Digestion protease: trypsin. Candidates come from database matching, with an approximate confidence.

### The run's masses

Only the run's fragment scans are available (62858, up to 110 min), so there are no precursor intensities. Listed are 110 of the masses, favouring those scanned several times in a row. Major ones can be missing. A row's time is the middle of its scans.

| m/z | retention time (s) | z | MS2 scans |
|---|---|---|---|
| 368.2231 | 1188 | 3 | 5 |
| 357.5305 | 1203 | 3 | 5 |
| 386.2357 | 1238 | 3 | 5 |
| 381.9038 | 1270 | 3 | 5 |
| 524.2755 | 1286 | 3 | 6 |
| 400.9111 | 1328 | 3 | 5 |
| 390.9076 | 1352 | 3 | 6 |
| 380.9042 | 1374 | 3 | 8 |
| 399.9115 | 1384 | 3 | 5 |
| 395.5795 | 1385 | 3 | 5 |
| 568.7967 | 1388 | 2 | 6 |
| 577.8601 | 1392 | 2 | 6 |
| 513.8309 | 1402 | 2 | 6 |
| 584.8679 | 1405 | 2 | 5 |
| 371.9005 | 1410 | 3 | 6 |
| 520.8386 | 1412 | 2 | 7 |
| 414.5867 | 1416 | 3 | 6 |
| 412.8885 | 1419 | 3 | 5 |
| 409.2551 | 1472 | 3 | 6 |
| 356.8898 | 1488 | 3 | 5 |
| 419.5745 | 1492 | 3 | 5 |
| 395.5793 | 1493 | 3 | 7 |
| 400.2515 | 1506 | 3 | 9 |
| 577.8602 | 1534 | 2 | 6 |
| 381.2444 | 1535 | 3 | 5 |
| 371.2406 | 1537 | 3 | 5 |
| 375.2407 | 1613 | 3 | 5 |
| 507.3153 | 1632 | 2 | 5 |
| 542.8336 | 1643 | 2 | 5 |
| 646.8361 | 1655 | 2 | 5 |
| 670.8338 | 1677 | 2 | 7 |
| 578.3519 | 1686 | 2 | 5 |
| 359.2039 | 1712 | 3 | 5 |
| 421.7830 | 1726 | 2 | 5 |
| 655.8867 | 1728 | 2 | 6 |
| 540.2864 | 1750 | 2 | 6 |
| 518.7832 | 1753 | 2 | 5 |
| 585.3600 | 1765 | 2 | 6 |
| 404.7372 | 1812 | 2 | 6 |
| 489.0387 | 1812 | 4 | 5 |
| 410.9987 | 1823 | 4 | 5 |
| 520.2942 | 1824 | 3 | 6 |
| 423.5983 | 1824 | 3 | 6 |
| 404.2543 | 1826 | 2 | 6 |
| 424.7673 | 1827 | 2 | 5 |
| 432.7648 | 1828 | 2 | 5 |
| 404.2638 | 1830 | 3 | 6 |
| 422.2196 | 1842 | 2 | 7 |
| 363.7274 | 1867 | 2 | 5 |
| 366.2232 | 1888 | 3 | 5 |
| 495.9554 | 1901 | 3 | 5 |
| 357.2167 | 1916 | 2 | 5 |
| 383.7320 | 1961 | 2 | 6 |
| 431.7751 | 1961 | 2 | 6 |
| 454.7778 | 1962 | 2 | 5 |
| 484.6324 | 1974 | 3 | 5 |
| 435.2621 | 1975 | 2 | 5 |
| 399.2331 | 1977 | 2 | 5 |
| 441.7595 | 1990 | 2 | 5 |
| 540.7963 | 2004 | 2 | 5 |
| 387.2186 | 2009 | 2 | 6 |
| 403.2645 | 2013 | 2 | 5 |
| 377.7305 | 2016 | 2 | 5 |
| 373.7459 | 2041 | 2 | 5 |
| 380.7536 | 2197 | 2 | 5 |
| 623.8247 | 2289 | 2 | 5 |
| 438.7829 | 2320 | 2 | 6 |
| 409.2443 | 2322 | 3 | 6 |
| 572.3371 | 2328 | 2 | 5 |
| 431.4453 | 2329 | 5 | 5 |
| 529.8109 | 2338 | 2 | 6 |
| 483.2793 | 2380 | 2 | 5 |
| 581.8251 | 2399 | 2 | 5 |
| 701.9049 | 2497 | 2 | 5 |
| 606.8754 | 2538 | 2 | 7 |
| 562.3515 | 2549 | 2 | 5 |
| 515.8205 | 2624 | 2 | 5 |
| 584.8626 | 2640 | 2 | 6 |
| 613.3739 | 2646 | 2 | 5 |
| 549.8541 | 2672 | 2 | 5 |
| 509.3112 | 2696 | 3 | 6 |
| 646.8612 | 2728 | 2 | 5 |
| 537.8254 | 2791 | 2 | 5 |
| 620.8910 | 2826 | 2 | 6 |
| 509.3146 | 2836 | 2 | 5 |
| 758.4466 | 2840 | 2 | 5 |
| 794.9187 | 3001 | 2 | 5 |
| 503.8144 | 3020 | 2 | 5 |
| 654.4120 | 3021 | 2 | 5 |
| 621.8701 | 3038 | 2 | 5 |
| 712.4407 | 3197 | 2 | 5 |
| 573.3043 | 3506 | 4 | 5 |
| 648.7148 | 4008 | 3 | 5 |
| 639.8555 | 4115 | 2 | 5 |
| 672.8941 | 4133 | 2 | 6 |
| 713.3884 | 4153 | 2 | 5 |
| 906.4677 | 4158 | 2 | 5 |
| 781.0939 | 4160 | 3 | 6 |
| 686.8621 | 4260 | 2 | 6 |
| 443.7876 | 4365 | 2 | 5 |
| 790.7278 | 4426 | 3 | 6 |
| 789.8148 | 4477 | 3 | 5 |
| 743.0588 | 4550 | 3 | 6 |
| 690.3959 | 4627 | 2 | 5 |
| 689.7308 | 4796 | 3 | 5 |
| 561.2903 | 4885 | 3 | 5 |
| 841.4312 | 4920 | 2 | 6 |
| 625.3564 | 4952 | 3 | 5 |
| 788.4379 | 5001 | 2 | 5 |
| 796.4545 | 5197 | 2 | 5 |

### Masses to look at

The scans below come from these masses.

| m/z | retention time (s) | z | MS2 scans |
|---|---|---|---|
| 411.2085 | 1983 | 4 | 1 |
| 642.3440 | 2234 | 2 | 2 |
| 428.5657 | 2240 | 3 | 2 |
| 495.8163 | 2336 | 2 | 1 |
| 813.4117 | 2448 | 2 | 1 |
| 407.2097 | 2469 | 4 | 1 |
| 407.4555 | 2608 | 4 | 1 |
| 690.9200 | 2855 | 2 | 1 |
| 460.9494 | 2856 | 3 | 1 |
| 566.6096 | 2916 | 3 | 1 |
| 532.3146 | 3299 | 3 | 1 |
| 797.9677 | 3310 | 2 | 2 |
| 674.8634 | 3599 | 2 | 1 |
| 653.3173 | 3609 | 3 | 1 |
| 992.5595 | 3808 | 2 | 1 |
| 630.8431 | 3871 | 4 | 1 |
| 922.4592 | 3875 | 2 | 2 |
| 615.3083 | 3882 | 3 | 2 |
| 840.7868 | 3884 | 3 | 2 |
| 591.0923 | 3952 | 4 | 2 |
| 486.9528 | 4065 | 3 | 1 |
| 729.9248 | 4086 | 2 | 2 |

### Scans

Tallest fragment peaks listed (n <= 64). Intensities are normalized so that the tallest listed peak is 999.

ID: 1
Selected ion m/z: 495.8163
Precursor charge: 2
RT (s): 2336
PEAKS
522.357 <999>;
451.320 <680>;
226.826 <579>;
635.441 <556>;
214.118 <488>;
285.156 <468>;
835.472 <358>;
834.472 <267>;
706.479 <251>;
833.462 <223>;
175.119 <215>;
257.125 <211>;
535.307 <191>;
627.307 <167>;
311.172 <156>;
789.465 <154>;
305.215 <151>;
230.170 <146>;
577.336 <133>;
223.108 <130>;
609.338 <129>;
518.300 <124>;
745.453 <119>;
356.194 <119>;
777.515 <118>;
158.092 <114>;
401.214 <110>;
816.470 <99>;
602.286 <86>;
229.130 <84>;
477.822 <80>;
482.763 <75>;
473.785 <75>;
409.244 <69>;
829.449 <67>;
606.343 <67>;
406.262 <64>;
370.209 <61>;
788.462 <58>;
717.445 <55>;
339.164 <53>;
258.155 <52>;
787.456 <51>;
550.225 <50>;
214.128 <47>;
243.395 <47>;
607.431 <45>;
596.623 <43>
Matched peaks: b(2) at 214.12, internal NAA at 257.13, b(3) at 285.16, intact tag at 305.22, b(4)-NH3 at 339.16, b(4) at 356.19, internal NAAL at 370.21, y(1) at 451.32, y(2) at 522.36, y(3) at 635.44, y(4) at 706.48, y(5) at 777.52
Proposed peptide: VNAALAK[+304.2071]
Conf.: very strong

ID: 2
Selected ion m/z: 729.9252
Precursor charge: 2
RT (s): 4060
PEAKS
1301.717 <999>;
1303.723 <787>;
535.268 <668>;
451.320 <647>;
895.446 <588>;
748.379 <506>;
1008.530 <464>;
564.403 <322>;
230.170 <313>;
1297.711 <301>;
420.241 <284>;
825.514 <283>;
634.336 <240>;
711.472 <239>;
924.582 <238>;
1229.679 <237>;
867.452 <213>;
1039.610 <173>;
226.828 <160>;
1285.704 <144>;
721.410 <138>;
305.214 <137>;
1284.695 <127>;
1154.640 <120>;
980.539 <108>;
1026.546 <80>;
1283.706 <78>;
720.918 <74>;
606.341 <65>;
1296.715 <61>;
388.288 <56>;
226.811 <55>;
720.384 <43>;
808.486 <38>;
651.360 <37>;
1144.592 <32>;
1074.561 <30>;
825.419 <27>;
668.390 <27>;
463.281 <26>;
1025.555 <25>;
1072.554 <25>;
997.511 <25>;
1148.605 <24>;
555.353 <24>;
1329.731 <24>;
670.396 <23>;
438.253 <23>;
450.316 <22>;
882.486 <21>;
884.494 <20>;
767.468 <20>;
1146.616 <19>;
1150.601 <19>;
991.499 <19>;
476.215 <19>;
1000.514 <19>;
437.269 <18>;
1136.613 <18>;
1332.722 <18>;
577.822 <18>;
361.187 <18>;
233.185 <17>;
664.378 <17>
Matched peaks: intact tag at 305.21, internal VNF at 361.19, b(1) at 420.24, y(1) at 451.32, internal DVNF at 476.22, b(2) at 535.27, y(2) at 564.40, a(3) at 606.34, b(3) at 634.34, y(3) at 711.47, a(4) at 720.38, precursor-H2O++ at 720.92, precursor-NH3++ at 721.41, b(4) at 748.38, y(4)-NH3 at 808.49, y(4) at 825.51, a(5) at 867.45, b(5) at 895.45, y(5) at 924.58, a(6) at 980.54, b(6)-NH3 at 991.50, b(6) at 1008.53, y(6) at 1039.61
Proposed peptide: [+304.2071]-DDVNFLK[+304.2071]
Conf.: very strong

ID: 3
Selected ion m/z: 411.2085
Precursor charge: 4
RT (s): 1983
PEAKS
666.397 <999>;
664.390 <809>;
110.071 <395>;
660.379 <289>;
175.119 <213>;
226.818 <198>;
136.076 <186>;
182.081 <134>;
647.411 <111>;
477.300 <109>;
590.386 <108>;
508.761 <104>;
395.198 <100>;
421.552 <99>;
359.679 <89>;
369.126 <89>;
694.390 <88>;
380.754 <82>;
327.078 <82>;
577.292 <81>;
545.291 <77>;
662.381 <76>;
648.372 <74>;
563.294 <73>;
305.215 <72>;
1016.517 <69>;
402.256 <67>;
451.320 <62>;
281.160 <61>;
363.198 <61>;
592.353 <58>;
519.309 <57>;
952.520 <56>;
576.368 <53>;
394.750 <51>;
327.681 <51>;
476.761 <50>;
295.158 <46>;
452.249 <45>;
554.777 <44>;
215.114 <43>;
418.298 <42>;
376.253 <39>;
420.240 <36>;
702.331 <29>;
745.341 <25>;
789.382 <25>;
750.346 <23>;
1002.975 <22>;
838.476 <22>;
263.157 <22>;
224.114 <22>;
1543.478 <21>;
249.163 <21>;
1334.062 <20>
Matched peaks: Imm-H at 110.07, Imm-Y at 136.08, y(1) at 182.08, b(2)++ at 295.16, intact tag at 305.22, b(3)++ at 359.68, b(4)++ at 395.20, b(1) at 452.25, b(6)++ at 508.76, b(7)++ at 577.29, b(4) at 789.38, b(5)-CH4SO at 838.48, b(6)-CH4SO at 952.52, b(6) at 1016.52
Proposed peptide: [+304.2071]-M[+15.9949]HEALNHHVAY
Conf.: very strong

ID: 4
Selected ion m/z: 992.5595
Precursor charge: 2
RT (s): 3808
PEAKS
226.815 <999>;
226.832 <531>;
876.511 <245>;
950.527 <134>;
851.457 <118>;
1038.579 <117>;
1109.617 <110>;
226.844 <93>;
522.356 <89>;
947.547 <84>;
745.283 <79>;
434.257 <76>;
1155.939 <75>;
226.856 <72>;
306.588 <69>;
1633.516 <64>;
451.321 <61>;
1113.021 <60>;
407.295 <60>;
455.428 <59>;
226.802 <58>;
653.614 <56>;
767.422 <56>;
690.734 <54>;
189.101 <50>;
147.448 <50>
Matched peaks: -
Proposed peptide: unknown

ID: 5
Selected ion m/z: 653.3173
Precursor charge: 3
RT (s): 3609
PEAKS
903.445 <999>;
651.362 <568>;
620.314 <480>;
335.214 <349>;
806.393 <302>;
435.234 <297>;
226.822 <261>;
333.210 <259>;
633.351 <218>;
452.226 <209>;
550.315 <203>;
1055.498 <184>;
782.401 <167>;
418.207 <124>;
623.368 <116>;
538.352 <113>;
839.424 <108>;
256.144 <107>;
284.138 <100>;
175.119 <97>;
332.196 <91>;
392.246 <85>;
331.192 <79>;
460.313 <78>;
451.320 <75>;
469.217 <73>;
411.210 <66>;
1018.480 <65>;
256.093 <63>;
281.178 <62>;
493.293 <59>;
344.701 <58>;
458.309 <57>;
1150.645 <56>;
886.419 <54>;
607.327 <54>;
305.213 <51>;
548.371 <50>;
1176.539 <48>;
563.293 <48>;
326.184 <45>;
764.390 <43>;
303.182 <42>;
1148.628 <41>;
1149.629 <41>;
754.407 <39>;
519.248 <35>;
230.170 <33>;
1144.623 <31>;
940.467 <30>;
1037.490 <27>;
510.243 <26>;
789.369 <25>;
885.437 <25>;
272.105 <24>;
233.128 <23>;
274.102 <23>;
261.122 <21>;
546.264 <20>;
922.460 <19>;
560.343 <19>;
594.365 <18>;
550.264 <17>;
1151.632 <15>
Matched peaks: y(1) at 175.12, internal PY-CO at 233.13, internal GTD-H2O at 256.09, internal PW-CO at 256.14, internal PY at 261.12, internal GTD at 274.10, internal PW at 284.14, intact tag at 305.21, b(1) at 392.25, y(3)-NH3 at 418.21, y(3) at 435.23, y(7)++ at 452.23, internal PWGQ at 469.22, b(2) at 493.29, y(4)-NH3 at 546.26, b(3) at 550.32, y(4) at 563.29, y(5) at 620.31, a(4) at 623.37, b(4)-H2O at 633.35, b(4) at 651.36, a(5) at 754.41, b(5)-H2O at 764.39, b(5) at 782.40, y(6)-NH3 at 789.37, y(6) at 806.39, b(6) at 839.42, y(7)-NH3 at 886.42, y(7) at 903.45, b(7)-H2O at 922.46, b(7) at 940.47, y(8) at 1018.48, b(8)-H2O at 1037.49, b(8) at 1055.50, y(10) at 1176.54
Proposed peptide: [+304.2071]-STGTMGTDPWGQPYR
Conf.: very strong

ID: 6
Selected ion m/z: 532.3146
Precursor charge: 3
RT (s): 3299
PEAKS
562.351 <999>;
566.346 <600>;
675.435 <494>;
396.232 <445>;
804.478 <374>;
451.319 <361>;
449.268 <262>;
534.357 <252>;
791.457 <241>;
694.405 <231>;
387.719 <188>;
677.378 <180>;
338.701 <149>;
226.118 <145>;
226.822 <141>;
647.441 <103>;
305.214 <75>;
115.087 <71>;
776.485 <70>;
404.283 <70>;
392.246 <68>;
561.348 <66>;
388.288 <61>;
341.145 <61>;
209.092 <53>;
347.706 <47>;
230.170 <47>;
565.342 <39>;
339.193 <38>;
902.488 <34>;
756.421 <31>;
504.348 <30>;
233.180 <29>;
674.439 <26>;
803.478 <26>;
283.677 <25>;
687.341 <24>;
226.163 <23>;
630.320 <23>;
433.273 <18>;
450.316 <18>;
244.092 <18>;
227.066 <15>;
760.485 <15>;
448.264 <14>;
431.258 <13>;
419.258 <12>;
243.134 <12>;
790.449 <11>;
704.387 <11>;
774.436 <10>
Matched peaks: internal PQ at 226.12, y(1)++ at 226.16, internal IE at 243.13, internal QD at 244.09, y(2)++ at 283.68, intact tag at 305.21, y(3)-H2O++ at 338.70, y(3)-NH3++ at 339.19, internal PQD at 341.15, y(3)++ at 347.71, y(4)-NH3++ at 387.72, b(1) at 392.25, y(4)++ at 396.23, b(2)-H2O at 431.26, b(2) at 449.27, y(1) at 451.32, a(3) at 534.36, b(3) at 562.35, y(2) at 566.35, a(4) at 647.44, b(4) at 675.44, y(3)-NH3 at 677.38, y(3) at 694.41, y(4)-NH3 at 774.44, a(5) at 776.49, y(4) at 791.46, b(5) at 804.48, y(5)-H2O at 902.49
Proposed peptide: [+304.2071]-SGLIEPQDK[+304.2071]
Conf.: very strong

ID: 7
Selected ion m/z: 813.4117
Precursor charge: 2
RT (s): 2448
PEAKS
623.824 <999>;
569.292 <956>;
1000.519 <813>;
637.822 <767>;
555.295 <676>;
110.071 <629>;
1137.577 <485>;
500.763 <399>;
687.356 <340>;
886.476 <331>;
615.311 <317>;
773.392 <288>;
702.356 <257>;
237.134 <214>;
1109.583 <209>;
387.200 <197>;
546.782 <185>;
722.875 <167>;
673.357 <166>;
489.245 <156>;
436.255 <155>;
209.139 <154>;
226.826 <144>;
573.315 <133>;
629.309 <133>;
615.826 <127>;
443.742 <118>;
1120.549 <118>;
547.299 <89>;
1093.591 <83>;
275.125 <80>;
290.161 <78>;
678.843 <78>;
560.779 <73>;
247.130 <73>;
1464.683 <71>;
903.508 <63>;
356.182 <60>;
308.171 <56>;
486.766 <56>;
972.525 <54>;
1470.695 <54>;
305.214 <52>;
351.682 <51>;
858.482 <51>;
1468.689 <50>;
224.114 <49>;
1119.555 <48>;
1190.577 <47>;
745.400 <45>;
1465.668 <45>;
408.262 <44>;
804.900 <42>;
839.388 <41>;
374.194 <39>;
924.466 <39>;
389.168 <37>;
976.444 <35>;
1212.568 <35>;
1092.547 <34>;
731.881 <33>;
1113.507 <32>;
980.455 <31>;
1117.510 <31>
Against scan 3, the neutral mass is about 16.00 Da lighter. Moved by the same mass, divided by the ion's charge: that scan's b(1) to 436.26, b(4) to 773.39, b(6) to 1000.52, b(6)++ to 500.76, b(7)++ to 569.29.
Matched peaks: Imm-H at 110.07, internal HV-CO at 209.14, internal HV at 237.13, internal HH-CO at 247.13, internal HH at 275.13, intact tag at 305.21, internal HVA at 308.17, internal HHV at 374.19, internal NHH at 389.17, a(1) at 408.26, b(1) at 436.26, b(5)++ at 443.74, y(4) at 489.25, b(6)++ at 500.76, b(7)-NH3++ at 560.78, b(7)++ at 569.29, b(2) at 573.32, b(8)-NH3++ at 629.31, b(8)++ at 637.82, b(9)-NH3++ at 678.84, b(9)++ at 687.36, b(3) at 702.36, b(10)++ at 722.88, a(4) at 745.40, b(4) at 773.39, precursor-NH3++ at 804.90, a(5) at 858.48, b(5) at 886.48, y(8) at 924.47, a(6) at 972.53, b(6) at 1000.52, a(7) at 1109.58, b(7)-NH3 at 1120.55, b(7) at 1137.58, y(10) at 1190.58
Proposed peptide: [+304.2071]-MHEALNHHVAY
Conf.: very strong

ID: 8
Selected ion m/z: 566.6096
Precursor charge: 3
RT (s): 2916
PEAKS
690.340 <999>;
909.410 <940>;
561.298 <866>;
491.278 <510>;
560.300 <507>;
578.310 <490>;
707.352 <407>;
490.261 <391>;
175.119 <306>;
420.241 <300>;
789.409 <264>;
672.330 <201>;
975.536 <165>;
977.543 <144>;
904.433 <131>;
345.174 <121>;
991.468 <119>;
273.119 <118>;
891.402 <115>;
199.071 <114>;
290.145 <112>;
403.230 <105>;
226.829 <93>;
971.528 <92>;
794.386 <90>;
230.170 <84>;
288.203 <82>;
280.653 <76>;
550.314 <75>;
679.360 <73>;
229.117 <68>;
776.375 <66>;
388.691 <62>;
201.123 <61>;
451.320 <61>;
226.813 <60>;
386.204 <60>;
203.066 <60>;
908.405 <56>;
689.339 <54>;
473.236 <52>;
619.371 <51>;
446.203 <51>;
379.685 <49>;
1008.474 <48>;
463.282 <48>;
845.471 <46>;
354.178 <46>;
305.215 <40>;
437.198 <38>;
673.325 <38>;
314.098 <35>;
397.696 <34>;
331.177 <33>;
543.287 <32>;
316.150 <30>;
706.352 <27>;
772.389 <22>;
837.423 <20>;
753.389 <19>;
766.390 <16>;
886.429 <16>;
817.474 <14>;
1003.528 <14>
Matched peaks: y(1) at 175.12, internal SL at 201.12, internal SD at 203.07, internal VE at 229.12, y(2)-NH3 at 273.12, y(2) at 290.15, intact tag at 305.22, internal SLD at 316.15, y(3)-NH3 at 386.20, y(3) at 403.23, b(1) at 420.24, a(2) at 463.28, y(4)-NH3 at 473.24, y(4) at 490.26, b(2) at 491.28, y(5)-H2O at 543.29, a(3) at 550.31, b(3)-H2O at 560.30, y(5) at 561.30, b(3) at 578.31, y(6)-H2O at 672.33, a(4) at 679.36, b(4)-H2O at 689.34, y(6) at 690.34, b(4) at 707.35, a(5) at 766.39, y(7)-NH3 at 772.39, b(5)-H2O at 776.38, y(7) at 789.41, b(5) at 794.39, y(8)-H2O at 886.43, b(6)-H2O at 891.40, y(8) at 904.43, b(6) at 909.41, y(9) at 991.47, b(7) at 1008.47
Proposed peptide: [+304.2071]-DASESDVEASLDR
Conf.: very strong

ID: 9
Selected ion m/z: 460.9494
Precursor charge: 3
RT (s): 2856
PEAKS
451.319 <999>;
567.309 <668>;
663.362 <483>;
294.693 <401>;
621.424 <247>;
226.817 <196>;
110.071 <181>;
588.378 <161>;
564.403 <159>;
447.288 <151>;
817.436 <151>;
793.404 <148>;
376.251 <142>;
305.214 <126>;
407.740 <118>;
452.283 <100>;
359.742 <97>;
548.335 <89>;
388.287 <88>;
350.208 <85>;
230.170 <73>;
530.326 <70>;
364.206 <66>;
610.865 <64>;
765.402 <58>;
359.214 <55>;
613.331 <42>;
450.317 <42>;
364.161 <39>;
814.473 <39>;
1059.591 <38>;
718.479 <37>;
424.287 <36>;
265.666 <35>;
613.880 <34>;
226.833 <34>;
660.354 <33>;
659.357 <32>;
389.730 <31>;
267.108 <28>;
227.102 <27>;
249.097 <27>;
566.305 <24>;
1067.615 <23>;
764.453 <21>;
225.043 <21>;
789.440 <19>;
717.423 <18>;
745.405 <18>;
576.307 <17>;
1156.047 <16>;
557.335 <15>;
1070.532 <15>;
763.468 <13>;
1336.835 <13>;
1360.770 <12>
Matched peaks: intact tag at 305.21, y(4)++ at 359.74, b(1) at 376.25, b(2) at 447.29, y(1) at 451.32, b(3)-H2O at 530.33, b(3) at 548.34, y(2) at 564.40, y(3) at 621.42, b(4) at 663.36, y(4) at 718.48, a(6) at 789.44, b(6) at 817.44
Proposed peptide: [+304.2071]-AATDPGLK[+304.2071]
Conf.: very strong

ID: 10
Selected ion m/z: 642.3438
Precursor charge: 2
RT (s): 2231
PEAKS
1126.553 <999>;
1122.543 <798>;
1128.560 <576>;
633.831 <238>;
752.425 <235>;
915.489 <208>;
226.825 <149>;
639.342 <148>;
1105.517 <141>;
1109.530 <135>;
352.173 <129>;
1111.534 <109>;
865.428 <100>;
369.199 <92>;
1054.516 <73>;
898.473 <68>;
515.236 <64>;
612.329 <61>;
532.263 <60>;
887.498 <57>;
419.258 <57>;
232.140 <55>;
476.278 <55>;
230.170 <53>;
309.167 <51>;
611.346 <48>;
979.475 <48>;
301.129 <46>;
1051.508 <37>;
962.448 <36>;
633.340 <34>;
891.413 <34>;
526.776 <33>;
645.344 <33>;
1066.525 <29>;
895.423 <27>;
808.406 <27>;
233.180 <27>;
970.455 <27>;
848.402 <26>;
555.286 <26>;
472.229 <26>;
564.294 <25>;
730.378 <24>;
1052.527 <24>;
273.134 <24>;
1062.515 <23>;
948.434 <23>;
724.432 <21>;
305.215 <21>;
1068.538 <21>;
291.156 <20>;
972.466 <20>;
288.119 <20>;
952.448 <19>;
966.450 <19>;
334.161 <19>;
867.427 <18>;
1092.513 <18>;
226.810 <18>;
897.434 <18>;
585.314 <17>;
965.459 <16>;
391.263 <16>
Matched peaks: y(2) at 232.14, intact tag at 305.22, y(3)-NH3 at 352.17, y(3) at 369.20, a(1) at 391.26, b(1) at 419.26, b(2) at 476.28, y(4)-NH3 at 515.24, b(6)++ at 526.78, y(4) at 532.26, b(7)++ at 555.29, a(3) at 611.35, precursor-H2O++ at 633.34, precursor-NH3++ at 633.83, b(3) at 639.34, y(5) at 645.34, a(4) at 724.43, b(4) at 752.43, y(6) at 808.41, y(7)-NH3 at 848.40, y(7) at 865.43, a(5) at 887.50, b(5) at 915.49
Proposed peptide: [+304.2071]-NGYLYHGR
Conf.: very strong

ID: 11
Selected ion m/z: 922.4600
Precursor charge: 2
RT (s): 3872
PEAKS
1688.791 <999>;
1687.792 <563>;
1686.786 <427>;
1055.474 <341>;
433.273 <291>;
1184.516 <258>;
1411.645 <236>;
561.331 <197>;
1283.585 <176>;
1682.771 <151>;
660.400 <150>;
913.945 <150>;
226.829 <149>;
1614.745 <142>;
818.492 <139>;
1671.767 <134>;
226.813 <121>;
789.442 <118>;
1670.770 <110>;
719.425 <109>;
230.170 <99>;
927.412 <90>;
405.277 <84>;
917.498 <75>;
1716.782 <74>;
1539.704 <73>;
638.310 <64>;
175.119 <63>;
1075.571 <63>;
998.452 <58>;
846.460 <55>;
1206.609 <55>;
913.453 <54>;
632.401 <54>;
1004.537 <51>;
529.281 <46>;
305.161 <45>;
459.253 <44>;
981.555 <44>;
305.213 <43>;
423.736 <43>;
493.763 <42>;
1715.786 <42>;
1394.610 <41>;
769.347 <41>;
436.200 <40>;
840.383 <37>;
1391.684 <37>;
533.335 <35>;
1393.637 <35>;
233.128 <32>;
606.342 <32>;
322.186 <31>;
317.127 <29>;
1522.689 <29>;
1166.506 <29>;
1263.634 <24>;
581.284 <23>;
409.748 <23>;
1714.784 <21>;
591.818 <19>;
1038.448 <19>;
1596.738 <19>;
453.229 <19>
Matched peaks: y(1) at 175.12, y(2)-NH3 at 305.16, intact tag at 305.21, internal MGQ at 317.13, y(2) at 322.19, a(1) at 405.28, b(1) at 433.27, y(3)-NH3 at 436.20, y(3) at 453.23, a(2) at 533.34, b(2) at 561.33, y(4) at 581.28, a(3) at 632.40, y(5) at 638.31, b(3) at 660.40, y(6) at 769.35, b(4) at 789.44, y(7) at 840.38, b(5) at 846.46, precursor-H2O++ at 913.45, precursor-NH3++ at 913.95, b(6) at 917.50, y(8) at 927.41, y(9) at 998.45, b(7) at 1004.54, y(10)-NH3 at 1038.45, y(10) at 1055.47, b(8) at 1075.57, y(11)-H2O at 1166.51, y(11) at 1184.52, b(9) at 1206.61, b(10) at 1263.63, y(12) at 1283.59, b(11) at 1391.68, y(13)-H2O at 1393.64, y(13)-NH3 at 1394.61, y(13) at 1411.65
Proposed peptide: [+304.2071]-QQVEGASAMGQMFR
Conf.: very strong

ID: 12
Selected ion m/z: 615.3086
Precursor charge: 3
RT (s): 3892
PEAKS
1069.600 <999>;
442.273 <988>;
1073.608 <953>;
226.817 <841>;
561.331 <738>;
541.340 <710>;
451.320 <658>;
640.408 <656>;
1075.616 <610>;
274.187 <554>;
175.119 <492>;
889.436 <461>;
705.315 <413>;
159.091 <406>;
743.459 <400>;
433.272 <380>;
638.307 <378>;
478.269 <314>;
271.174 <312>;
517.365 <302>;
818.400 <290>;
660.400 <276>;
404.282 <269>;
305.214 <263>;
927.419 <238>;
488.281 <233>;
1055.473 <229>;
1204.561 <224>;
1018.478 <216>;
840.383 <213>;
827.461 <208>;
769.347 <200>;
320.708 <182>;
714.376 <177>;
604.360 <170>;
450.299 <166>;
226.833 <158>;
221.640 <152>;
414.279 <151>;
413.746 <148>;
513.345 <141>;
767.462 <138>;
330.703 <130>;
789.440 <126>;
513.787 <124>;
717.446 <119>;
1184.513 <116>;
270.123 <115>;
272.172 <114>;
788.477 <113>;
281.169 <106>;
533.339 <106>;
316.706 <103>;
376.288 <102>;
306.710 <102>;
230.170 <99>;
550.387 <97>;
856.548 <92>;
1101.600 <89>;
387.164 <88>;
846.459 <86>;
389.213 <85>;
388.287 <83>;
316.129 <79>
Same neutral mass as scan 11, at another charge and at about the same time. The peaks in common include scan 11's b(5), y(1), y(5), y(6), y(7), y(8), y(10) and y(11).
Matched peaks: y(1) at 175.12, intact tag at 305.21, b(1) at 433.27, a(2) at 533.34, b(2) at 561.33, y(5) at 638.31, b(3) at 660.40, y(6) at 769.35, b(4) at 789.44, y(7) at 840.38, b(5) at 846.46, y(8) at 927.42, y(10) at 1055.47, y(11) at 1184.51
Proposed peptide: [+304.2071]-QQVEGASAMGQMFR
Conf.: very strong
Probably co-isolated: [+304.2071]-HVVWEALSNDDVR/3 at m/z 615.32, with y(2) at 274.19, y(3) at 389.21, b(2) at 541.34, b(3) at 640.41, y(6) at 705.32, y(7) at 818.40, y(8) at 889.44, y(9) at 1018.48, y(10) at 1204.56

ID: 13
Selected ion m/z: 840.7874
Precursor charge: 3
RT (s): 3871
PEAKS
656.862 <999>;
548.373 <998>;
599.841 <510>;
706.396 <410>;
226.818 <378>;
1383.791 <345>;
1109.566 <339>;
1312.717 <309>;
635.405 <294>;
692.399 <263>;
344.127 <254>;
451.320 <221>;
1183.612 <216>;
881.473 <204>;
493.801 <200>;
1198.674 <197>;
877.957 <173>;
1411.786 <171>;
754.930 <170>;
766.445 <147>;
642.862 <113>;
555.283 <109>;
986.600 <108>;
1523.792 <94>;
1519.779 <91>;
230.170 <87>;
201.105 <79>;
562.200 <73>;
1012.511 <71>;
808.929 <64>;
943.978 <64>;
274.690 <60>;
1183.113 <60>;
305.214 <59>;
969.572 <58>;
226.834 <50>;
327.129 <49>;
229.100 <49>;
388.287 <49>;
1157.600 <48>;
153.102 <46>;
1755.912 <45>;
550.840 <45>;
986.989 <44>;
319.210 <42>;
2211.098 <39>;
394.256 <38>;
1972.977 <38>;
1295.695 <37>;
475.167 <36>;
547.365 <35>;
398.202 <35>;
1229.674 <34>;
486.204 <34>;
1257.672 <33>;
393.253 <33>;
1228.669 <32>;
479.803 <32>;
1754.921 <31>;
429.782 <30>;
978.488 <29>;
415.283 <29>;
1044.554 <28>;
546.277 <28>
Matched peaks: internal PM-CO at 201.11, internal PM at 229.10, y(2)++ at 274.69, intact tag at 305.21, internal PDN at 327.13, internal PMD at 344.13, y(1) at 451.32, internal PMDM at 475.17, b(6)++ at 493.80, y(7)-H2O++ at 546.28, y(2) at 548.37, y(7)++ at 555.28, internal PMDMS at 562.20, b(8)++ at 599.84, y(3) at 635.41, b(9)++ at 656.86, b(10)++ at 706.40, b(11)++ at 754.93, y(4) at 766.45, b(13)++ at 877.96, y(5) at 881.47, b(6)-NH3 at 969.57, b(15)-NH3++ at 978.49, b(6) at 986.60, b(15)++ at 986.99, y(6) at 1012.51, y(7) at 1109.57, b(8) at 1198.67, b(9)-NH3 at 1295.70, b(9) at 1312.72, a(10) at 1383.79, b(10) at 1411.79, b(13) at 1754.92, b(13) 13C at 1755.91, b(15) at 1972.98
Proposed peptide: [+304.2071]-SRPIVEPDNVPMDMSPK[+304.2071]
Conf.: very strong

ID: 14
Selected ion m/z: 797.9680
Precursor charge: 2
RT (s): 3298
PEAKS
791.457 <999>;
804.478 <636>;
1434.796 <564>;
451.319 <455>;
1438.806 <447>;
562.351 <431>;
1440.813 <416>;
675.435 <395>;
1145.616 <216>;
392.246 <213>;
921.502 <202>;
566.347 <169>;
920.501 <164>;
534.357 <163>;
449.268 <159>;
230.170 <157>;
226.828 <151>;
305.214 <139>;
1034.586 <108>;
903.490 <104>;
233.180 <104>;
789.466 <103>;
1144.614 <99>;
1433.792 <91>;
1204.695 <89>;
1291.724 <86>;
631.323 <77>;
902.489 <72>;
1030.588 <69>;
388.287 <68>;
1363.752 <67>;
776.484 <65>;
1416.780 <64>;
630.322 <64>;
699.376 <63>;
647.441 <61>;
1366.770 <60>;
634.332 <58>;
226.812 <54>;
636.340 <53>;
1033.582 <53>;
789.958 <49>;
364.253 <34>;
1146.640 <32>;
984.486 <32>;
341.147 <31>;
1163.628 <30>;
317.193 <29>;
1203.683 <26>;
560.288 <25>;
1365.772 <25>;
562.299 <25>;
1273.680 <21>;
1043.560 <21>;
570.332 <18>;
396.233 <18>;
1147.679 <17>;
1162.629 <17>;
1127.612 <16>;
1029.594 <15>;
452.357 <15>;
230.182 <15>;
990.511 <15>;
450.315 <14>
The same neutral mass as scan 6, at another charge and at about the same time. Shared peaks include scan 6's b(2), b(3), b(4), b(5), y(1), y(2), y(4) and y(4)++.
Matched peaks: intact tag at 305.21, internal PQD at 341.15, a(1) at 364.25, b(1) at 392.25, y(4)++ at 396.23, b(2) at 449.27, y(1) at 451.32, a(3) at 534.36, b(3) at 562.35, y(2) at 566.35, a(4) at 647.44, b(4) at 675.44, a(5) at 776.48, y(4) at 791.46, b(5) at 804.48, y(5)-H2O at 902.49, y(5) at 920.50, b(7) at 1029.59, y(6) at 1033.58, b(8) at 1144.61, y(8) at 1203.68
Proposed peptide: [+304.2071]-SGLIEPQDK[+304.2071]
Conf.: very strong

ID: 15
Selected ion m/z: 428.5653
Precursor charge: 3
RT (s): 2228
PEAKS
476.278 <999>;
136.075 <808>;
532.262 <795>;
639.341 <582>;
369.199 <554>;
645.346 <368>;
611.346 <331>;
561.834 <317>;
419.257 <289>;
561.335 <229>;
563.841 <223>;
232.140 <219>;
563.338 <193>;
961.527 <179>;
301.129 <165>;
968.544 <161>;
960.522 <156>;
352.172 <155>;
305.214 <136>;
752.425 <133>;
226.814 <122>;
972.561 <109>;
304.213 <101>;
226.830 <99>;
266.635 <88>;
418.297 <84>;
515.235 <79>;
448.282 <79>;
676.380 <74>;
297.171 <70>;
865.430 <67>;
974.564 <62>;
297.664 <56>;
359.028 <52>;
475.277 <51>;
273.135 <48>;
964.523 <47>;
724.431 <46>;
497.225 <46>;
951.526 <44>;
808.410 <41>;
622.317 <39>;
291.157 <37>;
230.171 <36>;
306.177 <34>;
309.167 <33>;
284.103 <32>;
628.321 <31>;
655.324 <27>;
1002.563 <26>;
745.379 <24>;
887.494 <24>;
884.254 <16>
Same neutral mass as scan 10, in a different charge state and at about the same time. Recurring here: that scan's b(3), b(4), y(2), y(3), y(4), y(5), y(6) and y(7).
Matched peaks: Imm-Y at 136.08, y(2) at 232.14, y(4)++ at 266.64, internal YH-CO at 273.14, internal YH at 301.13, intact tag at 305.21, y(3)-NH3 at 352.17, y(3) at 369.20, b(1) at 419.26, a(2) at 448.28, b(2) at 476.28, y(4)-NH3 at 515.24, y(4) at 532.26, a(3) at 611.35, b(3)-NH3 at 622.32, y(5)-NH3 at 628.32, b(3) at 639.34, y(5) at 645.35, a(4) at 724.43, b(4) at 752.43, y(6) at 808.41, y(7) at 865.43
Proposed peptide: [+304.2071]-NGYLYHGR
Conf.: very strong

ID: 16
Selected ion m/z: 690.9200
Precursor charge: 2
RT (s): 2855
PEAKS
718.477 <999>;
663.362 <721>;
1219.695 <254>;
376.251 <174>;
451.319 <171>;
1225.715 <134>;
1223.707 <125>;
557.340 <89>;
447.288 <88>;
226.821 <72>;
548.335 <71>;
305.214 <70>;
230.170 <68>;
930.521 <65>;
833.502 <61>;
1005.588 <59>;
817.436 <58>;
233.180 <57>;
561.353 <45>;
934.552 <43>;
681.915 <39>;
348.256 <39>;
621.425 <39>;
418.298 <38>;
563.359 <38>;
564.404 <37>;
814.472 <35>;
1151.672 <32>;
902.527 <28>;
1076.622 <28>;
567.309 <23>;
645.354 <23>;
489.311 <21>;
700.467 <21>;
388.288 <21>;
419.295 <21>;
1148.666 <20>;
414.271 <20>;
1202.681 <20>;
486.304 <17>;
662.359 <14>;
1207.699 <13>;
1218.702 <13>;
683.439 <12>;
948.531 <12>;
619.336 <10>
Same neutral mass as scan 9, in a different charge state and at about the same time. The peaks in common include scan 9's b(2), b(3), b(4), b(6), y(1), y(2), y(3) and y(4).
Matched peaks: intact tag at 305.21, a(1) at 348.26, b(1) at 376.25, a(2) at 419.30, b(2) at 447.29, y(1) at 451.32, b(3) at 548.34, y(2) at 564.40, y(3) at 621.43, b(4)-H2O at 645.35, b(4) at 663.36, precursor-H2O++ at 681.92, y(4)-H2O at 700.47, y(4) at 718.48, b(6) at 817.44, y(5) at 833.50, a(7) at 902.53, b(7) at 930.52, y(6) at 934.55, y(7) at 1005.59
Proposed peptide: [+304.2071]-AATDPGLK[+304.2071]
Conf.: very strong

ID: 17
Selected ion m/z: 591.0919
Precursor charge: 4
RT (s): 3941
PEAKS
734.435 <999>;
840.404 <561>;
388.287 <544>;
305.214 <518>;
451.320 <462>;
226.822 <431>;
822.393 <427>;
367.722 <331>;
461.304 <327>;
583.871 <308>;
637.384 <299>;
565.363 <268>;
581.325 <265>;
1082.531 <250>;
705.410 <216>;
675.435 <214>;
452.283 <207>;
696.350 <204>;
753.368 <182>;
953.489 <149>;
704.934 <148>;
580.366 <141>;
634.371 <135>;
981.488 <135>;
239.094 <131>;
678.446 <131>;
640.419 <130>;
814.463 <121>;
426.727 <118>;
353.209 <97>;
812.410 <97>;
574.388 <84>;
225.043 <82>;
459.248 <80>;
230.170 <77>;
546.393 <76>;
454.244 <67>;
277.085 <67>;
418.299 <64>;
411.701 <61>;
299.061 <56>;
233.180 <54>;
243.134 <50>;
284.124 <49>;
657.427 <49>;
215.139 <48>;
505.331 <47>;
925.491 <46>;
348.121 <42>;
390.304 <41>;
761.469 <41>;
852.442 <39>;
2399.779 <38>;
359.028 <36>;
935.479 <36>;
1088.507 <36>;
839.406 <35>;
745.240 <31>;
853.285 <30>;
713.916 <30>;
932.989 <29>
Matched peaks: internal IE-CO at 215.14, internal IE at 243.13, internal PGE at 284.12, intact tag at 305.21, y(4)++ at 367.72, y(1) at 451.32, b(1) at 452.28, internal IK[+304.2071] at 546.39, y(2) at 580.37, b(2) at 581.33, y(5)++ at 583.87, y(3) at 637.38, y(6)++ at 640.42, internal EIK[+304.2071]-H2O at 657.43, internal EIK[+304.2071] at 675.44, b(3) at 696.35, y(7)++ at 704.93, y(4) at 734.44, b(4) at 753.37, a(5) at 812.41, b(9)++ at 814.46, b(5)-H2O at 822.39, b(5) at 840.40, a(6) at 925.49, b(6)-H2O at 935.48, b(6) at 953.49, b(7) at 1082.53
Proposed peptide: [+304.2071]-FEN[+0.9840]GSIEIK[+304.2071]PGEK[+304.2071]
Conf.: very strong

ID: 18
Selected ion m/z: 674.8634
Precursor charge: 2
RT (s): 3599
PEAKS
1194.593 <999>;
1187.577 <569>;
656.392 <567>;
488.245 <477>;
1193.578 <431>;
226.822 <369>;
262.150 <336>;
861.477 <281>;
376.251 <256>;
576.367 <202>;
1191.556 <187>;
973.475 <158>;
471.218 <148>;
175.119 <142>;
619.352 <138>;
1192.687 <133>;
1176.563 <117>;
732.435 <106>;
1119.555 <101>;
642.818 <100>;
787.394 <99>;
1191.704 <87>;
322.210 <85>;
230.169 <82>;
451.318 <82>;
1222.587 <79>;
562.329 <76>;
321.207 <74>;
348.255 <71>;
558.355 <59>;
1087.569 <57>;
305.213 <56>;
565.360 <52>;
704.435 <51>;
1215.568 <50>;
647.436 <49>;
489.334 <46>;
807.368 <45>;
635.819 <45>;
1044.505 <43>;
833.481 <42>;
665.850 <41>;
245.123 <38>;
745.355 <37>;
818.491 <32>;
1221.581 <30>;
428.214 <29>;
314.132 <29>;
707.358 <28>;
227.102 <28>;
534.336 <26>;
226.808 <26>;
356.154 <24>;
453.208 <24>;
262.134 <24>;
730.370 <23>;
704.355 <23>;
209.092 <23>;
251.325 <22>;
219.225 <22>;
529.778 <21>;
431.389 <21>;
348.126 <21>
Matched peaks: y(1) at 175.12, y(2)-NH3 at 245.12, y(2) at 262.15, intact tag at 305.21, internal PES at 314.13, a(1) at 348.26, b(1) at 376.25, y(4)-NH3 at 471.22, y(4) at 488.25, a(2) at 534.34, b(2) at 562.33, b(3) at 619.35, precursor-H2O++ at 665.85, a(4) at 704.44, y(6) at 730.37, b(4) at 732.44, y(7) at 787.39, a(5) at 833.48, b(5) at 861.48, y(8) at 973.48, b(7) at 1087.57
Proposed peptide: [+304.2071]-AWGLEPESR
Conf.: very strong

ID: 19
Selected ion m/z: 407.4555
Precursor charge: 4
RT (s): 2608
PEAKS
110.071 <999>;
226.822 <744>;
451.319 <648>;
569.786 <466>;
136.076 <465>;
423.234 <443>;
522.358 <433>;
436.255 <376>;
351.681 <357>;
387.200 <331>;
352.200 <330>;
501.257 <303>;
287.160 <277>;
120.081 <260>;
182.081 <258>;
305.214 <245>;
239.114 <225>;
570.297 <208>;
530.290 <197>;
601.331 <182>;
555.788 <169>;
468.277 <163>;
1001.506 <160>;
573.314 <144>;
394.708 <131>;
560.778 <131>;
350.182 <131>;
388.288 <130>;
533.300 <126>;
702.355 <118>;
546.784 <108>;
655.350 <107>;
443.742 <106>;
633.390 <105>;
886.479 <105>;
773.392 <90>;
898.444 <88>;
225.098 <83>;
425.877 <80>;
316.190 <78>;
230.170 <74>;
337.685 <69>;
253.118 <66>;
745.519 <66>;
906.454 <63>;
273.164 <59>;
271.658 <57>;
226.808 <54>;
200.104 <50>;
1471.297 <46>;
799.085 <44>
Relative to scan 7, the neutral mass is about 0.98 Da heavier. Shared peaks include scan 7's b(1), b(2), b(3), b(4), b(5) and b(5)++. Shifted by that mass, divided by the ion's charge: scan 7's b(6) to 1001.51, b(6)++ to 501.26, b(7)++ to 569.79.
Matched peaks: Imm-H at 110.07, Imm-Y at 136.08, y(1) at 182.08, y(2) at 253.12, b(2)++ at 287.16, intact tag at 305.21, b(3)++ at 351.68, b(4)++ at 387.20, b(8)+++ at 425.88, b(1) at 436.26, b(5)++ at 443.74, b(6)++ at 501.26, b(7)-H2O++ at 560.78, b(7)++ at 569.79, b(2) at 573.31, b(3) at 702.36, b(4) at 773.39, b(5) at 886.48, b(6) at 1001.51
Proposed peptide: [+304.2071]-MHEALN[+0.9840]HHVAY
Conf.: very strong

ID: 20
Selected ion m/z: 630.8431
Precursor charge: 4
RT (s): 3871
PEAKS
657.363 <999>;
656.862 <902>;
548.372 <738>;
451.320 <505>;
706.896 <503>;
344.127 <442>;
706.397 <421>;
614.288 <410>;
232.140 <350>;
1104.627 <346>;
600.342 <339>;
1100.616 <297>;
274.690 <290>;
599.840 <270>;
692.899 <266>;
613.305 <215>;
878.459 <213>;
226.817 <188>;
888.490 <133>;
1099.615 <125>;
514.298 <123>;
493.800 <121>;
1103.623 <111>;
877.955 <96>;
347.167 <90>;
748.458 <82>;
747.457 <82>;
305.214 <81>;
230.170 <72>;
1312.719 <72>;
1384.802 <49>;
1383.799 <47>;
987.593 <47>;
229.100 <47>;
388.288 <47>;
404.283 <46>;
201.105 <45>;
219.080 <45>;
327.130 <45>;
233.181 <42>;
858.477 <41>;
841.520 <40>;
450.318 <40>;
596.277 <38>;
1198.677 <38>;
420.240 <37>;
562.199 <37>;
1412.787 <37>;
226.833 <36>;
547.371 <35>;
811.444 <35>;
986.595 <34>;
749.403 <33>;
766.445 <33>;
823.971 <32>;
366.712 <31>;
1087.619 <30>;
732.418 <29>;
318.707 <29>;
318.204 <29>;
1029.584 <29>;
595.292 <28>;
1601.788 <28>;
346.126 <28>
Same neutral mass as scan 13, at another charge and at about the same time. Recurring here: that scan's b(9), b(9)++, b(10)++, b(13)++, y(1), y(2), y(2)++ and y(4).
Matched peaks: y(2)++ at 274.69, intact tag at 305.21, y(3)++ at 318.20, internal PDN at 327.13, internal PMD at 344.13, y(1) at 451.32, b(6)++ at 493.80, y(2) at 548.37, internal PMDMS at 562.20, b(8)++ at 599.84, b(8)++ 13C at 600.34, b(9)++ at 656.86, b(9)++ 13C at 657.36, b(10)++ at 706.40, b(10)++ 13C at 706.90, y(4) at 766.45, b(12)-H2O++ at 811.44, b(13)++ at 877.96, b(6) at 986.60, b(8) at 1198.68, b(9) at 1312.72
Proposed peptide: [+304.2071]-SRPIVEPDNVPMDMSPK[+304.2071]
Conf.: very strong

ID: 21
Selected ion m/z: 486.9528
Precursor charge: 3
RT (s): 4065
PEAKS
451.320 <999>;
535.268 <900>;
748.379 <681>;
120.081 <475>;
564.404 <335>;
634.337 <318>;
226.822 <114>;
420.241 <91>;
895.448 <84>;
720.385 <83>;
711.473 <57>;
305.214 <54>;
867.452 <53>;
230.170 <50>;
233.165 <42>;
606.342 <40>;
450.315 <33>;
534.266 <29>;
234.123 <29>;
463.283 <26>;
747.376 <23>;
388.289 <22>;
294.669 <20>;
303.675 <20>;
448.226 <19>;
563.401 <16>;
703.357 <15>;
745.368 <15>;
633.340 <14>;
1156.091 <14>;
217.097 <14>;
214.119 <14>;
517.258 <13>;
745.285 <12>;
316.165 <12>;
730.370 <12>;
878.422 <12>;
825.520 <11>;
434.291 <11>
The same neutral mass as scan 2, at another charge and at about the same time. The peaks in common include scan 2's b(2), b(3), b(4), b(5), y(1), y(2), y(3) and y(4).
Matched peaks: Imm-F at 120.08, internal VN at 214.12, intact tag at 305.21, b(1) at 420.24, y(1)-NH3 at 434.29, y(1) at 451.32, b(2)-H2O at 517.26, b(2) at 535.27, y(2) at 564.40, a(3) at 606.34, b(3) at 634.34, y(3) at 711.47, a(4) at 720.39, b(4)-H2O at 730.37, b(4) at 748.38, y(4) at 825.52, a(5) at 867.45, b(5)-NH3 at 878.42, b(5) at 895.45
Proposed peptide: [+304.2071]-DDVNFLK[+304.2071]
Conf.: very strong

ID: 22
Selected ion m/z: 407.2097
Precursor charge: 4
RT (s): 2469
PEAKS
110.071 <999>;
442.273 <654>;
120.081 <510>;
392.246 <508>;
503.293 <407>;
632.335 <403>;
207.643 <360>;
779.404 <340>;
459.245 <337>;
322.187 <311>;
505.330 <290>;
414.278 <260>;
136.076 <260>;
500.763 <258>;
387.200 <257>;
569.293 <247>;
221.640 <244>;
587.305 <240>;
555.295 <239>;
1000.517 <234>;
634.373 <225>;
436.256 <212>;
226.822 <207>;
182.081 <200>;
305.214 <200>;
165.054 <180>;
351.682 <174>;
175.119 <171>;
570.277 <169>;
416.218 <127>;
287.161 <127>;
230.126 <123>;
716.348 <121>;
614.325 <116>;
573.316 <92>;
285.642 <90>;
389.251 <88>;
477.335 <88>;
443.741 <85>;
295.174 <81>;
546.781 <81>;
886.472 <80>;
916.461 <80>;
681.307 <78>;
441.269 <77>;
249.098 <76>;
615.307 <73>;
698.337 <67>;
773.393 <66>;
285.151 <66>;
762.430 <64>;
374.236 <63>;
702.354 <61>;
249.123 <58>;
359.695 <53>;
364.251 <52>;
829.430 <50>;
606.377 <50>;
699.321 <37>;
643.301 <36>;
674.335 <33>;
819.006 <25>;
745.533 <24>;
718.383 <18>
The same neutral mass as scan 7, at another charge and at about the same time. Recurring here: that scan's b(2), b(3), b(4), b(5), b(5)++, b(6), b(6)++ and b(7)++.
Matched peaks: Imm-H at 110.07, Imm-Y at 136.08, y(1) at 182.08, y(7)+++ at 285.15, b(2)++ at 287.16, intact tag at 305.21, b(3)++ at 351.68, b(4)++ at 387.20, b(1) at 436.26, b(5)++ at 443.74, b(6)++ at 500.76, b(7)++ at 569.29, b(2) at 573.32, b(3) at 702.35, b(4) at 773.39, b(5) at 886.47, b(6) at 1000.52
Proposed peptide: [+304.2071]-MHEALNHHVAY
Conf.: very strong
Probably co-isolated: [+304.2071]-SLEQHFR/3 at m/z 407.56, with y(1) at 175.12, y(2) at 322.19, y(3) at 459.25, b(2) at 505.33, y(4) at 587.31, b(3) at 634.37, y(5) at 716.35, b(4) at 762.43, y(6) at 829.43

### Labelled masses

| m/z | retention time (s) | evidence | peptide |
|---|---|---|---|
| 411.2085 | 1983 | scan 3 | [+304.2071]-M[+15.9949]HEALNHHVAY |
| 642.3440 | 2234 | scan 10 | [+304.2071]-NGYLYHGR |
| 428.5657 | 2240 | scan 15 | [+304.2071]-NGYLYHGR |
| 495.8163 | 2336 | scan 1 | VNAALAK[+304.2071] |
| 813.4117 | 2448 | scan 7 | [+304.2071]-MHEALNHHVAY |
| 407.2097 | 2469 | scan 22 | [+304.2071]-MHEALNHHVAY |
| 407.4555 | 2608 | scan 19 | [+304.2071]-MHEALN[+0.9840]HHVAY |
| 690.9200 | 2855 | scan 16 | [+304.2071]-AATDPGLK[+304.2071] |
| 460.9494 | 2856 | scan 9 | [+304.2071]-AATDPGLK[+304.2071] |
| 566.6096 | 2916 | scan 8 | [+304.2071]-DASESDVEASLDR |
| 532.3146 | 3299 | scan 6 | [+304.2071]-SGLIEPQDK[+304.2071] |
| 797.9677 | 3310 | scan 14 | [+304.2071]-SGLIEPQDK[+304.2071] |
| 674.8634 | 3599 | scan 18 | [+304.2071]-AWGLEPESR |
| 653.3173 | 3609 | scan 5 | [+304.2071]-STGTMGTDPWGQPYR |
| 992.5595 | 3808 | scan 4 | unassigned |
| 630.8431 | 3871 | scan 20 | [+304.2071]-SRPIVEPDNVPMDMSPK[+304.2071] |
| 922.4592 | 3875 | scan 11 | [+304.2071]-QQVEGASAMGQMFR |
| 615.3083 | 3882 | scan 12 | [+304.2071]-QQVEGASAMGQMFR |
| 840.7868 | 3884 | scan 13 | [+304.2071]-SRPIVEPDNVPMDMSPK[+304.2071] |
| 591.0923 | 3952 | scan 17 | [+304.2071]-FEN[+0.9840]GSIEIK[+304.2071]PGEK[+304.2071] |
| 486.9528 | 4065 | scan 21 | [+304.2071]-DDVNFLK[+304.2071] |
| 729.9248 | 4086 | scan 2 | [+304.2071]-DDVNFLK[+304.2071] |